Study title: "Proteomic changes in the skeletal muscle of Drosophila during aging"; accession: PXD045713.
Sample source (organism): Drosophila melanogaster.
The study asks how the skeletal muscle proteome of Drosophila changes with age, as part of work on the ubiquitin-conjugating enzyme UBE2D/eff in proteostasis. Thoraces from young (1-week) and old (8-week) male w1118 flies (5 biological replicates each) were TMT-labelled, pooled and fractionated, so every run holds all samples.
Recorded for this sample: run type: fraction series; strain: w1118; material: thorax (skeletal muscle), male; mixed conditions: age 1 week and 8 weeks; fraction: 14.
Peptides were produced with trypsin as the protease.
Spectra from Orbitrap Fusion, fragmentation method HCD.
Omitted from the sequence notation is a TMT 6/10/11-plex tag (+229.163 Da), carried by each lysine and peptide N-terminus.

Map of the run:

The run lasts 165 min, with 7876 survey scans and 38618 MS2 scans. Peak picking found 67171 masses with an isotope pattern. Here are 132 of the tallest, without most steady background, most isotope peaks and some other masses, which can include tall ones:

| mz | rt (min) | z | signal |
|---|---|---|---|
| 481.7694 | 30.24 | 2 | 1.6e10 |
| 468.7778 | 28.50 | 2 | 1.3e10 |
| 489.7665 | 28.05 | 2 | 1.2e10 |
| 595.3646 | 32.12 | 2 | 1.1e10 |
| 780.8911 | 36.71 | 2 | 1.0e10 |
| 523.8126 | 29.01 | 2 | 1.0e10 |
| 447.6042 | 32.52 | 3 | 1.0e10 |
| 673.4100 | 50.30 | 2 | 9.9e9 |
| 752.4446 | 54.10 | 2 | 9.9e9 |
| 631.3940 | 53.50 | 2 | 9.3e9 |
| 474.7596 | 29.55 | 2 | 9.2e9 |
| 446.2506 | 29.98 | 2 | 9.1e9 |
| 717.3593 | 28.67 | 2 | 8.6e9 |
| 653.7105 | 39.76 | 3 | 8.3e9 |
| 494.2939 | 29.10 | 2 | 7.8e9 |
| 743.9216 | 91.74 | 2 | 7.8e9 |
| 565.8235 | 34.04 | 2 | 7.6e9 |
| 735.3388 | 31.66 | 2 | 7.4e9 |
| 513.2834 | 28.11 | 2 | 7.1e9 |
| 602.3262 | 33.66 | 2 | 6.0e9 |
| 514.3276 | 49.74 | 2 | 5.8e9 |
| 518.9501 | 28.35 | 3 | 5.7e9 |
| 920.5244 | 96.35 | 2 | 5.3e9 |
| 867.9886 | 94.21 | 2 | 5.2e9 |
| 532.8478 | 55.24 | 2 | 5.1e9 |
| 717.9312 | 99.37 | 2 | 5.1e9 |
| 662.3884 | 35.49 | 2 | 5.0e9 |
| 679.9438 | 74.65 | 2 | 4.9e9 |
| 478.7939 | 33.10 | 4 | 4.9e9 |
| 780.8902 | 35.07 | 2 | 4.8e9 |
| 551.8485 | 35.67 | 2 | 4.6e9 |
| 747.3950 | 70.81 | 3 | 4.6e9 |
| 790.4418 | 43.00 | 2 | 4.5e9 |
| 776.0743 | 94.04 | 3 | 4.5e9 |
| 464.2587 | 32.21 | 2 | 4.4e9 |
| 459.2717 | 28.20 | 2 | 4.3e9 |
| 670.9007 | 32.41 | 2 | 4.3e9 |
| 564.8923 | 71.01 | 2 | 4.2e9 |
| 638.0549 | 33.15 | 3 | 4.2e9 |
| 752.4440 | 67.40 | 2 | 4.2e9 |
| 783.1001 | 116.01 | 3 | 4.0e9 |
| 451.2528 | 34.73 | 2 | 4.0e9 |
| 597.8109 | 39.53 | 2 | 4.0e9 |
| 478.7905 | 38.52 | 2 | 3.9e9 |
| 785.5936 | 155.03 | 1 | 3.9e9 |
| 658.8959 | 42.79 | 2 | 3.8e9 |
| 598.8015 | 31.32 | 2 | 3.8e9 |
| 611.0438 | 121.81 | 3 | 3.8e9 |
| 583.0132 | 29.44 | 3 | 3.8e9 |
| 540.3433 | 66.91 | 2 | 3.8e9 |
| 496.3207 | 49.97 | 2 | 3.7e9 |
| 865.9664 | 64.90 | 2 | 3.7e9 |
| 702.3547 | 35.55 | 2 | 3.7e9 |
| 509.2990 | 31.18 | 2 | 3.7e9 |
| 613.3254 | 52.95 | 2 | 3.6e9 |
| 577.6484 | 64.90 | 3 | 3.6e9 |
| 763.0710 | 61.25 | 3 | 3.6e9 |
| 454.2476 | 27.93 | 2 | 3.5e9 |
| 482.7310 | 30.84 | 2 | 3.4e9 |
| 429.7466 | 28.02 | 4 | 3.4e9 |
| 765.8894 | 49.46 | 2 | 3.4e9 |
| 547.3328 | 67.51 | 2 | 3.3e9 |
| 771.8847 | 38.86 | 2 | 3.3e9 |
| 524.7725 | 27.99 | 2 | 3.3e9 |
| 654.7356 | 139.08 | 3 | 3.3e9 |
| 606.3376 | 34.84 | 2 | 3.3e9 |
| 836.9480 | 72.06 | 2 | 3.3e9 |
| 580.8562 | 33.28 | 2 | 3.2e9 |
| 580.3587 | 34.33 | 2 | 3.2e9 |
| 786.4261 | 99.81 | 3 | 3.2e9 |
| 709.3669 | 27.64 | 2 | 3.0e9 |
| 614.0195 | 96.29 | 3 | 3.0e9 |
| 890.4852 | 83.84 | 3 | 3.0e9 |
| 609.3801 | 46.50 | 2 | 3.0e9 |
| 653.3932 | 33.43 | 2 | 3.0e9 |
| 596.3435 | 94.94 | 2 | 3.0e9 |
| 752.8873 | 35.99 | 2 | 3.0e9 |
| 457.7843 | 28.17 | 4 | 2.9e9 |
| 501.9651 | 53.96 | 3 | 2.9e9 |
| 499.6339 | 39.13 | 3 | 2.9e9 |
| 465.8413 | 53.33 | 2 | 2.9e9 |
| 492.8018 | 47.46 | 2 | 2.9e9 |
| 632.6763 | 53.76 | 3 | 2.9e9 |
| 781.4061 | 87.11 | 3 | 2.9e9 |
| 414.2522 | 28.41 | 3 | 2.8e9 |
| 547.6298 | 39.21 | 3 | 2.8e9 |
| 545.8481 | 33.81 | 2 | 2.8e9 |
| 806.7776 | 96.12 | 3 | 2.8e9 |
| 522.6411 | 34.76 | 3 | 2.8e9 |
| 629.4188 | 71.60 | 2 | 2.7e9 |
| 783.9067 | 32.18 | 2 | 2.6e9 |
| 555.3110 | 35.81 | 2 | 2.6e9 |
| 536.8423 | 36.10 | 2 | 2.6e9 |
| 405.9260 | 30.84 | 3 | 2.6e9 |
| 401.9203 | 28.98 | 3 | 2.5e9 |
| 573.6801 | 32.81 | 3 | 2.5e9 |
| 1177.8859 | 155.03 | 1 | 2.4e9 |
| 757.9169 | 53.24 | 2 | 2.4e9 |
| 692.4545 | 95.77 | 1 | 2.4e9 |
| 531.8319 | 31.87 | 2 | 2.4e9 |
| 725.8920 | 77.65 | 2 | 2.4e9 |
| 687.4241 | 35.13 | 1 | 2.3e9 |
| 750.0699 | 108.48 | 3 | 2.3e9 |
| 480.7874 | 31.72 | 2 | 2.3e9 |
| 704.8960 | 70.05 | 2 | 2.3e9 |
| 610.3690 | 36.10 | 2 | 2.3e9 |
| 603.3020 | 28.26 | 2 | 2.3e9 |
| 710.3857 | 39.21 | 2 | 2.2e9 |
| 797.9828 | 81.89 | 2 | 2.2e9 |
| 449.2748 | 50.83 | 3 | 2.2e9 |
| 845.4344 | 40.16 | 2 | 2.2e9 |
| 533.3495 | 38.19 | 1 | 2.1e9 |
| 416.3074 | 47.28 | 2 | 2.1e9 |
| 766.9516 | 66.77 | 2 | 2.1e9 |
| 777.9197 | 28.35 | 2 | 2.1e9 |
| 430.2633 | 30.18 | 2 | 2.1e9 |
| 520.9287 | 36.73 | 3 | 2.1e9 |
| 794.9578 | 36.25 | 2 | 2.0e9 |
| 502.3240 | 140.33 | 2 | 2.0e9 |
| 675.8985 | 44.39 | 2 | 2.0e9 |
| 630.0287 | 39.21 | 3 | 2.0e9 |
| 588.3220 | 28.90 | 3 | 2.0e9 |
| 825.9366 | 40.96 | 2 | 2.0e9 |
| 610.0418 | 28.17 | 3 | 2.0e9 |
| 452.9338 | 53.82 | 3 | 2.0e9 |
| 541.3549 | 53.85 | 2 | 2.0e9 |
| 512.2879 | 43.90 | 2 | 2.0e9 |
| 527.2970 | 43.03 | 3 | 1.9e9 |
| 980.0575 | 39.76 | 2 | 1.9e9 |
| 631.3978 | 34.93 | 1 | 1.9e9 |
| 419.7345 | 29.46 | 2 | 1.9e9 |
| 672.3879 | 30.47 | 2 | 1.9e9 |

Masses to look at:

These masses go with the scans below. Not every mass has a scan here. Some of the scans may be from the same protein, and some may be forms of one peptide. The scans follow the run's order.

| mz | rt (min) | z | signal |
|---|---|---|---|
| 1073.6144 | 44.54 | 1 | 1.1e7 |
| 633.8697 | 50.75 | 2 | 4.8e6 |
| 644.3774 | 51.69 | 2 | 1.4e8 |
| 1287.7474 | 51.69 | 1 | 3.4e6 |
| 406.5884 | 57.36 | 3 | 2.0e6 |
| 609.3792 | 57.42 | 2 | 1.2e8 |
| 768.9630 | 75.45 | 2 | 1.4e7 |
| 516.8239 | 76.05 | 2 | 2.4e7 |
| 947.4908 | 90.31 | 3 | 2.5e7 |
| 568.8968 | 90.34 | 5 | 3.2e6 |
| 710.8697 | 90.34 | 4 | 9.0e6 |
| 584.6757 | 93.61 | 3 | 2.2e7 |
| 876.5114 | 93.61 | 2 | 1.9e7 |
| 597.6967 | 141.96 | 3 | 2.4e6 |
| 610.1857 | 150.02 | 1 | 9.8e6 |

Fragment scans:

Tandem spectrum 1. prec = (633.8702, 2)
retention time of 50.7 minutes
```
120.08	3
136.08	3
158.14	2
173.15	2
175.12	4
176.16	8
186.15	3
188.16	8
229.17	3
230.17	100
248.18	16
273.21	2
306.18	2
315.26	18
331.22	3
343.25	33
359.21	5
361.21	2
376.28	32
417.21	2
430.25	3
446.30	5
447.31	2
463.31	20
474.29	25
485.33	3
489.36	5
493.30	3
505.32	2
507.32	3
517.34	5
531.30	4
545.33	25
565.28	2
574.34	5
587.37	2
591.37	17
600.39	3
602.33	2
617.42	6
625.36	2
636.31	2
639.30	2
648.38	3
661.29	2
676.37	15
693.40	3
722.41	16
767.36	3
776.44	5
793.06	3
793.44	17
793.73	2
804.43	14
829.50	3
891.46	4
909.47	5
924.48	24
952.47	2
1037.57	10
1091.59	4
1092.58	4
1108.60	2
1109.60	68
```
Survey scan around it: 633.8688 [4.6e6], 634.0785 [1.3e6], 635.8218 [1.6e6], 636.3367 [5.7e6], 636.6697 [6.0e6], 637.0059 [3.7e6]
Match: LMAMQSK - 99%
Explained peaks: tag ion = 230.17, b1 = 343.25, y1 = 376.28, b3 = 545.33, b2 = 474.29, y6 = 924.48, y2 = 463.31, a1 = 315.26, y5 = 793.44, y3 = 591.37, y4 = 722.41, b4 = 676.37, b5 = 804.43, a2 = 446.30, y3-17 = 574.34, a3 = 517.34, a5 = 776.44, b6 = 891.46, a4 = 648.38, prec-17^2+ = 625.36

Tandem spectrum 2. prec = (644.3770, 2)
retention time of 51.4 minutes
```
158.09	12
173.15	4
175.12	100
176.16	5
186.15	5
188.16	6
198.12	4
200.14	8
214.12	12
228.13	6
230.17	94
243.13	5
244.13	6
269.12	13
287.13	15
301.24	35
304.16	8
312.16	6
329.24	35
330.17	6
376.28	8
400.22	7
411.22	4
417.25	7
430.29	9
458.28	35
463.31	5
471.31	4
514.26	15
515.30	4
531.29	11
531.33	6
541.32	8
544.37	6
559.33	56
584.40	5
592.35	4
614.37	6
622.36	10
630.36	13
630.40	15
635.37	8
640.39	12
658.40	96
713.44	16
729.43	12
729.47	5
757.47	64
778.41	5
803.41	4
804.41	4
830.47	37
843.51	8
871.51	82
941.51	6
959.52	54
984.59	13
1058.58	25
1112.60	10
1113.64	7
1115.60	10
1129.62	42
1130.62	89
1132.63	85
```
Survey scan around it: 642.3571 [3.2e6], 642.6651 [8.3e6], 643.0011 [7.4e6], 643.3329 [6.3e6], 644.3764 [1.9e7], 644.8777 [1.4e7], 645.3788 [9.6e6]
Match: VETVVNIER - 99%
Explained peaks: y1 = 175.12, b4 = 658.40, tag ion = 230.17, b6 = 871.51, b5 = 757.47, b3 = 559.33, y8 = 959.52, y7 = 830.47, b2 = 458.28, a1 = 301.24, b1 = 329.24, y2-17 = 287.13, y4-17 = 514.26, a4 = 630.40, y5 = 630.36, b7 = 984.59, y6 = 729.43, b4-18 = 640.39, int(VN) = 214.12, y1-17 = 158.09, y4 = 531.29, a2 = 430.29, y2 = 304.16, b3-18 = 541.32, a6 = 843.51, int(NI-28) = 200.14, prec-18^2+ = 635.37, y3-17 = 400.22, y3 = 417.25, b8 = 1113.64, a3 = 531.33, int(ETV-18) = 312.16, int(NI) = 228.13, int(ETV) = 330.17, y8-18 = 941.51, int(IE) = 243.13, a5 = 729.47

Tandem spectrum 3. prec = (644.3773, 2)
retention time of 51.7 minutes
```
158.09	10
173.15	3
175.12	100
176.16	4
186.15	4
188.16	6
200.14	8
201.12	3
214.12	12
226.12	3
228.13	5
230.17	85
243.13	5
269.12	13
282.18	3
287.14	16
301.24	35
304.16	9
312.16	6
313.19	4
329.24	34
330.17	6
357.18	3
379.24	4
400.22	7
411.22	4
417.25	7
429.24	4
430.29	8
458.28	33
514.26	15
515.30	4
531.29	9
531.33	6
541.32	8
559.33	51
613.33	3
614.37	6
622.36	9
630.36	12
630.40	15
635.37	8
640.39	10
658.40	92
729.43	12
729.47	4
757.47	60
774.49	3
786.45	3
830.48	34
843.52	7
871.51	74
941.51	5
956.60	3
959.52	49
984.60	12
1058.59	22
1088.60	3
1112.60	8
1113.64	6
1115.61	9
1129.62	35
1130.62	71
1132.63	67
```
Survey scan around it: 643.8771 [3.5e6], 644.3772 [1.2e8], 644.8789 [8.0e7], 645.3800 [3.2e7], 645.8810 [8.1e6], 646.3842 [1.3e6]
The same precursor as scan 2 and at about the same time. The peaks in common include that scan's y1, y2, y3, y4, y5, y6, y7 and y8.
Match: VETVVNIER - 99%
Explained peaks: y1 = 175.12, b4 = 658.40, tag ion = 230.17, b6 = 871.51, b5 = 757.47, b3 = 559.33, y8 = 959.52, a1 = 301.24, y7 = 830.48, b1 = 329.24, b2 = 458.28, y2-17 = 287.14, a4 = 630.40, y4-17 = 514.26, int(VN) = 214.12, y5 = 630.36, b7 = 984.60, y6 = 729.43, y1-17 = 158.09, b4-18 = 640.39, y4 = 531.29, y2 = 304.16, a2 = 430.29, int(NI-28) = 200.14, b3-18 = 541.32, prec-18^2+ = 635.37, a6 = 843.52, y3 = 417.25, y3-17 = 400.22, a3 = 531.33, int(ETV-18) = 312.16, b8 = 1113.64, int(ETV) = 330.17, y8-18 = 941.51, int(NI) = 228.13, int(IE) = 243.13, a5 = 729.47, int(VVN) = 313.19, int(ETVV) = 429.24, y5-17 = 613.33, int(NIE) = 357.18, a7 = 956.60, int(TV) = 201.12

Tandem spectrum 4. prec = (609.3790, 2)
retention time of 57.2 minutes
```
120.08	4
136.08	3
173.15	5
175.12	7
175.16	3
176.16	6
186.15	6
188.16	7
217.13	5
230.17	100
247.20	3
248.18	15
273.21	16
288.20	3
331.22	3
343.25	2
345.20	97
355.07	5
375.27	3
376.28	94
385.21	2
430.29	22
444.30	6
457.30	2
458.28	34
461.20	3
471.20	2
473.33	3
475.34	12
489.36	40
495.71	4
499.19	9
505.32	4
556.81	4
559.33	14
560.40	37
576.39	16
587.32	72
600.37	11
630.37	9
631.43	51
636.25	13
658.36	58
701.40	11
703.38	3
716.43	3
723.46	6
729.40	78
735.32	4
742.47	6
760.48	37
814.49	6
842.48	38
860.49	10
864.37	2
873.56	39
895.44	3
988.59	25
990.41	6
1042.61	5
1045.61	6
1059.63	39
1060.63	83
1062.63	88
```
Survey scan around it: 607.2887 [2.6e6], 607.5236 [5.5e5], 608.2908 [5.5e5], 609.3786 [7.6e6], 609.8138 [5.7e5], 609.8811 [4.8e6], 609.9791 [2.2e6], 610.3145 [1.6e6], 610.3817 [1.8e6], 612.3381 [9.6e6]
Match: DIEAALK - 99%
Explained peaks: tag ion = 230.17, b1 = 345.20, y1 = 376.28, b5 = 729.40, b3 = 587.32, b4 = 658.36, y4 = 631.43, y2 = 489.36, y6 = 873.56, b6 = 842.48, y5 = 760.48, y3 = 560.40, b2 = 458.28, a2 = 430.29, a3 = 559.33, prec-18^2+ = 600.37, a5 = 701.40, a4 = 630.37, a6 = 814.49, y5-18 = 742.47, int(IEAA) = 385.21

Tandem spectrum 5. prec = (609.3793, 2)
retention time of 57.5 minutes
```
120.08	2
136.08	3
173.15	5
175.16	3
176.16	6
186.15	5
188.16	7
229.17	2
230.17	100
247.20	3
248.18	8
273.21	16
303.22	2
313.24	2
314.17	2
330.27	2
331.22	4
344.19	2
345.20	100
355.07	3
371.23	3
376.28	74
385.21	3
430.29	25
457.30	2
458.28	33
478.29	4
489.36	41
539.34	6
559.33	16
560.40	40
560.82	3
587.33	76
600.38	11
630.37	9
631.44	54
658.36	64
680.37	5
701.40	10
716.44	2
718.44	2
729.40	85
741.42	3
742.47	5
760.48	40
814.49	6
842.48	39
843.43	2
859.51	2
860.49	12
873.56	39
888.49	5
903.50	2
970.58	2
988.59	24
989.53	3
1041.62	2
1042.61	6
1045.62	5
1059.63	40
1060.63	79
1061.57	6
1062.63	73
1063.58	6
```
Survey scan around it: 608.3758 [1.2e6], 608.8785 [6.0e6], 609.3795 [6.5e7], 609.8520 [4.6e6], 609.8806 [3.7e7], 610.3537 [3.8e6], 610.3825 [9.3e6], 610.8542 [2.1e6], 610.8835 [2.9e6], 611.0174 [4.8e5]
The same precursor as scan 4 and at about the same time. Recurring here: scan 4's b5, b6, y1, y2, y3, y4, y5 and y6.
Match: DIEAALK - 99%
Explained peaks: tag ion = 230.17, b1 = 345.20, b5 = 729.40, b3 = 587.33, y1 = 376.28, b4 = 658.36, y4 = 631.44, y2 = 489.36, y3 = 560.40, y5 = 760.48, y6 = 873.56, b6 = 842.48, b2 = 458.28, a2 = 430.29, a3 = 559.33, prec-18^2+ = 600.38, a5 = 701.40, a4 = 630.37, a6 = 814.49, y5-18 = 742.47, int(IEAA) = 385.21, int(IEA) = 314.17

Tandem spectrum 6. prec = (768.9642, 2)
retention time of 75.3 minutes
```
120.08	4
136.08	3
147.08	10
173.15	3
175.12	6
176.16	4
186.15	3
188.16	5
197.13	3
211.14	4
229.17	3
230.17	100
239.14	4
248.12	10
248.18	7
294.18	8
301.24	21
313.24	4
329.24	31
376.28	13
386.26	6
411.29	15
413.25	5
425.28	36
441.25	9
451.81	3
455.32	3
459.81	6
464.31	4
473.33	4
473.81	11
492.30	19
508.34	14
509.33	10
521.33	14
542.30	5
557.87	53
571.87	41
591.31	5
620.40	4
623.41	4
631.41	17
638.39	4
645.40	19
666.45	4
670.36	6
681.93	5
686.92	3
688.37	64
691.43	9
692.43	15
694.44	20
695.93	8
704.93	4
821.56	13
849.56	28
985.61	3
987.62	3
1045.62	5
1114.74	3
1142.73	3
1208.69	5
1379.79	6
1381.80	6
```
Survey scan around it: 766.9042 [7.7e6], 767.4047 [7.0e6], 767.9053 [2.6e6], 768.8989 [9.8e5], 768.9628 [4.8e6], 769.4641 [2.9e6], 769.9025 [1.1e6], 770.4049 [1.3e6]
Match: unknown

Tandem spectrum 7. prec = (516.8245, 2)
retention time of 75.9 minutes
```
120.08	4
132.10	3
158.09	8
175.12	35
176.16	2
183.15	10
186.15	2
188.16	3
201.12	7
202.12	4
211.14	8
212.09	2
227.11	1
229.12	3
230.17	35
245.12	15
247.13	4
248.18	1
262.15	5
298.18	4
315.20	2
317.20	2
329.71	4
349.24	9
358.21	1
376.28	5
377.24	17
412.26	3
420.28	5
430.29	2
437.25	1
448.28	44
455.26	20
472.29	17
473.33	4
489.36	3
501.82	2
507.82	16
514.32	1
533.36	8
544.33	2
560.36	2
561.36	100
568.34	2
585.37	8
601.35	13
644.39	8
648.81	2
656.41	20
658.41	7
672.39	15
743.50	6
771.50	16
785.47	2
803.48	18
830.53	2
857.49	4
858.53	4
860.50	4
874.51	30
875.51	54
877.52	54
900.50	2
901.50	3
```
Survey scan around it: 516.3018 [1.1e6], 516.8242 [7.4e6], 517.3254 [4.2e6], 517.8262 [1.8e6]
Match: FALPISR - 99%
Explained peaks: b3 = 561.36, b2 = 448.28, tag ion = 230.17, y1 = 175.12, y6 = 656.41, y4-17 = 455.26, y4 = 472.29, b1 = 377.24, prec-18^2+ = 507.82, b5 = 771.50, y2-17 = 245.12, int(LP-28) = 183.15, a1 = 349.24, y1-17 = 158.09, a3 = 533.36, y5 = 585.37, int(LP) = 211.14, int(IS) = 201.12, b4 = 658.41, a5 = 743.50, y2 = 262.15, a2 = 420.28, int(PIS) = 298.18, imm(F) = 120.08, b6 = 858.53, y5-17 = 568.34, a6 = 830.53, y3-17 = 358.21

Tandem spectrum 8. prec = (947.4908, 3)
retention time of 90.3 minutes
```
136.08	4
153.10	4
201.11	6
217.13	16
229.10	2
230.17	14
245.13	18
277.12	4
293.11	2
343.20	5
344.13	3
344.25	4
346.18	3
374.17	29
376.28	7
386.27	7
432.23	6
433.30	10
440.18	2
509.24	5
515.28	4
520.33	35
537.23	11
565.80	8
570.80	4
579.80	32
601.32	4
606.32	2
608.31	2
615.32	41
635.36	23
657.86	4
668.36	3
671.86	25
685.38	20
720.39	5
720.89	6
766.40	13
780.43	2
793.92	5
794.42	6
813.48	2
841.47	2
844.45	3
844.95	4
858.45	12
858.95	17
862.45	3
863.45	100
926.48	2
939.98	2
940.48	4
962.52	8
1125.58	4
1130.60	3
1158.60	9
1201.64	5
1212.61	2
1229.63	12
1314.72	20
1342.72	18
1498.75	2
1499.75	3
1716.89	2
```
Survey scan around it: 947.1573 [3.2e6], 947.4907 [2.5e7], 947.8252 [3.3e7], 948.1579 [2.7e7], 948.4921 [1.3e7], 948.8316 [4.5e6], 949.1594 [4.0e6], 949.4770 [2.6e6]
Match: RPSDGVTSEALPFEYVPMDSGK - 99%
Explained peaks: y6 = 863.45, b10^2+ = 615.32, y3 = 520.33, b9^2+ = 579.80, int(PFE) = 374.17, b11^2+ = 671.86, y4 = 635.36, a11 = 1314.72, b4 = 685.38, b11 = 1342.72, int(PF) = 245.13, b14^2+ M+1 = 858.95, int(PF-28) = 217.13, tag ion = 230.17, y5 = 766.40, b10 = 1229.63, b14^2+ = 858.45, int(PFEY) = 537.23, y2 = 433.30, b9 = 1158.60, y7 = 962.52, y1 = 376.28, b1 = 386.27, int(PM-28) = 201.11, b13^2+ M+1 = 794.42, y6^2+ = 432.23, b12^2+ M+1 = 720.89, b12^2+ = 720.39, b13^2+ = 793.92, b4^2+ = 343.20, a10 = 1201.64, imm(Y) = 136.08, b9-18^2+ = 570.80, y8 = 1125.58, b8^2+ = 515.28, int(FE) = 277.12, b15^2+ M+1 = 940.48, int(PMD) = 344.13, a9 = 1130.60, y11 M+1 = 1499.75, b4-17 = 668.36, int(PM) = 229.10, int(FEY) = 440.18, y11 = 1498.75, b10-18^2+ = 606.32, b15^2+ = 939.98, int(EY) = 293.11, b6 = 841.47, b10-17 = 1212.61, a6 = 813.48

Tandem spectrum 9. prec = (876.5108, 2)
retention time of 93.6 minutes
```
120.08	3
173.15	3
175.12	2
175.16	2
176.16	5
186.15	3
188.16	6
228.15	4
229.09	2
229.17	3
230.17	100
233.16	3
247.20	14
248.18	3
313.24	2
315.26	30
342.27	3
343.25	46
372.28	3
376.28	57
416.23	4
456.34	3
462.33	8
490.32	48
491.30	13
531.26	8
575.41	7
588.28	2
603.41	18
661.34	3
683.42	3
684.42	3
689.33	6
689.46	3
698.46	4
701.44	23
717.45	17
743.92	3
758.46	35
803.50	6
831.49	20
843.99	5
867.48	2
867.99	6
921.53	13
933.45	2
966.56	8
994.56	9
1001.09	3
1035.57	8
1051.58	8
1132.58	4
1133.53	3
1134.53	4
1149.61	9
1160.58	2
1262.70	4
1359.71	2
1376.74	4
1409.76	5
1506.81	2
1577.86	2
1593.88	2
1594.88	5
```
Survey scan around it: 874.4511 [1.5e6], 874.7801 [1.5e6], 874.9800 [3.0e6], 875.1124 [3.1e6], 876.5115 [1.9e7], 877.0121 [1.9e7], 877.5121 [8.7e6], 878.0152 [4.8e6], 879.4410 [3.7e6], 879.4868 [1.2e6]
Match: IFINNYGPLDK - 99%
Explained peaks: tag ion = 230.17, y1 = 376.28, b2 = 490.32, b1 = 343.25, y5 = 758.46, a1 = 315.26, y4 = 701.44, b5 = 831.49, b3 = 603.41, b4 = 717.45, y6 = 921.53, y2 = 491.30, y8 = 1149.61, b6 = 994.56, a2 = 462.33, b7 = 1051.58, y7 = 1035.57, a6 = 966.56, a3 = 575.41, a5 = 803.50, prec-17^2+ = 867.99, y10 = 1409.76, b10 = 1376.74, y9 = 1262.70, y8-17 = 1132.58, a4 = 689.46, imm(F) = 120.08, b10-17 = 1359.71, int(NN) = 229.09

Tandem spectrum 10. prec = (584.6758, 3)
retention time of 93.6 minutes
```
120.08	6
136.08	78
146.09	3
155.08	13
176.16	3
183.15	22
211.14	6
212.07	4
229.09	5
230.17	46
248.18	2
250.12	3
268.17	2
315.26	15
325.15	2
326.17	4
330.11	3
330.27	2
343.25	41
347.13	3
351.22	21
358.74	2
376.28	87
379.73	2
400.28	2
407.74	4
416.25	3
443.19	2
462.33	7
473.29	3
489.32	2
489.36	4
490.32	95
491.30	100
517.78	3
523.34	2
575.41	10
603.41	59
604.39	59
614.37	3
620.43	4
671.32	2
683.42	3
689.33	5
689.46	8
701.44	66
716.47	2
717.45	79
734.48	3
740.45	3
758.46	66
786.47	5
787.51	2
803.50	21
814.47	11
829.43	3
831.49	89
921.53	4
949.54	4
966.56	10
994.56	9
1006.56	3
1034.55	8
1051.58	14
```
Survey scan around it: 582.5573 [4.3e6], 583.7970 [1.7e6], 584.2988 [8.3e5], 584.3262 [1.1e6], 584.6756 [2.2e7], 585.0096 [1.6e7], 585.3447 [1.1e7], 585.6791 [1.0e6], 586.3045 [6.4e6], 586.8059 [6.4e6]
The same neutral mass as scan 9, in a different charge state and at about the same time. Recurring here: that scan's b5, b6, b7, y1, y2, y4, y5 and y6.
Match: IFINNYGPLDK - 99%
Explained peaks: y2 = 491.30, b2 = 490.32, b5 = 831.49, y1 = 376.28, b4 = 717.45, imm(Y) = 136.08, y5 = 758.46, y4 = 701.44, y3 = 604.39, b3 = 603.41, tag ion = 230.17, b1 = 343.25, int(PL-28) = 183.15, a5 = 803.50, y4^2+ = 351.22, a1 = 315.26, b7 = 1051.58, int(GP) = 155.08, b5-17 = 814.47, a6 = 966.56, a3 = 575.41, b6 = 994.56, b7-17 = 1034.55, a4 = 689.46, a2 = 462.33, imm(F) = 120.08, int(PL) = 211.14, int(NN) = 229.09, int(PLD) = 326.17, y6 = 921.53, y4-18 = 683.42, y5-18 = 740.45, y2-18 = 473.29, y5^2+ = 379.73, int(GPL) = 268.17

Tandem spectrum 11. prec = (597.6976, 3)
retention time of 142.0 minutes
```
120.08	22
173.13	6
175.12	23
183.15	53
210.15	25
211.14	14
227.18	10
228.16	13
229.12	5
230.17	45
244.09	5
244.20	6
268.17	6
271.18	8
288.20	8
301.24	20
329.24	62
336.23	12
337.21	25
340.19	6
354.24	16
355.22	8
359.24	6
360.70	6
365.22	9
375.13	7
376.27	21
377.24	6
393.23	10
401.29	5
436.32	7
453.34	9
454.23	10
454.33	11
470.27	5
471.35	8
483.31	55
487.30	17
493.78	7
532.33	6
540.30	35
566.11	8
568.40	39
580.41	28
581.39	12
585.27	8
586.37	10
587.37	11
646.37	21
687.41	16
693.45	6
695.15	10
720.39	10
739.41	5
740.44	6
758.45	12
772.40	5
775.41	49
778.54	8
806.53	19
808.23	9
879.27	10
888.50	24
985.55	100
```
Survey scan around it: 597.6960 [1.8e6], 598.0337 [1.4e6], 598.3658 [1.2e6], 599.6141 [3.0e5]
Match: VPGLPIPIENMILR - 99%
Explained peaks: y8 = 985.55, b1 = 329.24, b3 = 483.31, y6 = 775.41, tag ion = 230.17, y7 = 888.50, y1 = 175.12, y5 = 646.37, a1 = 301.24, b6 = 806.53, int(PIEN) = 454.23, int(PGLP) = 365.22, y2 = 288.20, int(PIENM) = 585.27, a6 = 778.54, y2-17 = 271.18, int(ENM) = 375.13, b5 = 693.45, int(PIE) = 340.19, y4 = 532.33, int(PGL) = 268.17, y3 = 401.29

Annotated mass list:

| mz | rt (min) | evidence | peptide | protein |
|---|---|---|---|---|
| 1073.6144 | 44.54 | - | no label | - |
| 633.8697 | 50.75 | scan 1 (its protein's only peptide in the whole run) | LMAMQSK | lectin-30A (rests on one peptide) |
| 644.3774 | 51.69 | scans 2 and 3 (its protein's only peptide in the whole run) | VETVVNIER | RE01453p (Q9VZ71) (rests on one peptide) |
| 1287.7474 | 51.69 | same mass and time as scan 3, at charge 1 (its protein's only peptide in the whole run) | VETVVNIER | RE01453p (Q9VZ71) (rests on one peptide) |
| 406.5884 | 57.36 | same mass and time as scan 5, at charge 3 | DIEAALK | dl |
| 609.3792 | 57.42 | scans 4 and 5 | DIEAALK | dl |
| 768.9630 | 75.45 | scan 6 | no label | - |
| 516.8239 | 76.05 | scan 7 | FALPISR | Ufsp2 |
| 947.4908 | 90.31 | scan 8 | RPSDGVTSEALPFEYVPMDSGK | dl |
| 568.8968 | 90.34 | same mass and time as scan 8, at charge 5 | RPSDGVTSEALPFEYVPMDSGK | dl |
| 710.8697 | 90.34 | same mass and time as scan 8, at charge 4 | RPSDGVTSEALPFEYVPMDSGK | dl |
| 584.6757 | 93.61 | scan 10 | IFINNYGPLDK | Ufsp2 |
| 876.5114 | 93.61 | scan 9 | IFINNYGPLDK | Ufsp2 |
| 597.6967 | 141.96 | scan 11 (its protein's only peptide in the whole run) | VPGLPIPIENMILR | Prp8 (rests on one peptide) |
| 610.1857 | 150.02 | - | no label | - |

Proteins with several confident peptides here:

- Scans 4, 5 and 8: 2 peptides of Embryonic polarity protein dorsal (dl, P15330). These scans cover residues 154-160 and 310-331 of its 999 residues.
- Scans 7, 9 and 10: 2 peptides of Probable Ufm1-specific protease 2 (Ufsp2, Q9VUR0). These scans cover residues 179-189 and 370-376 of its 607 residues.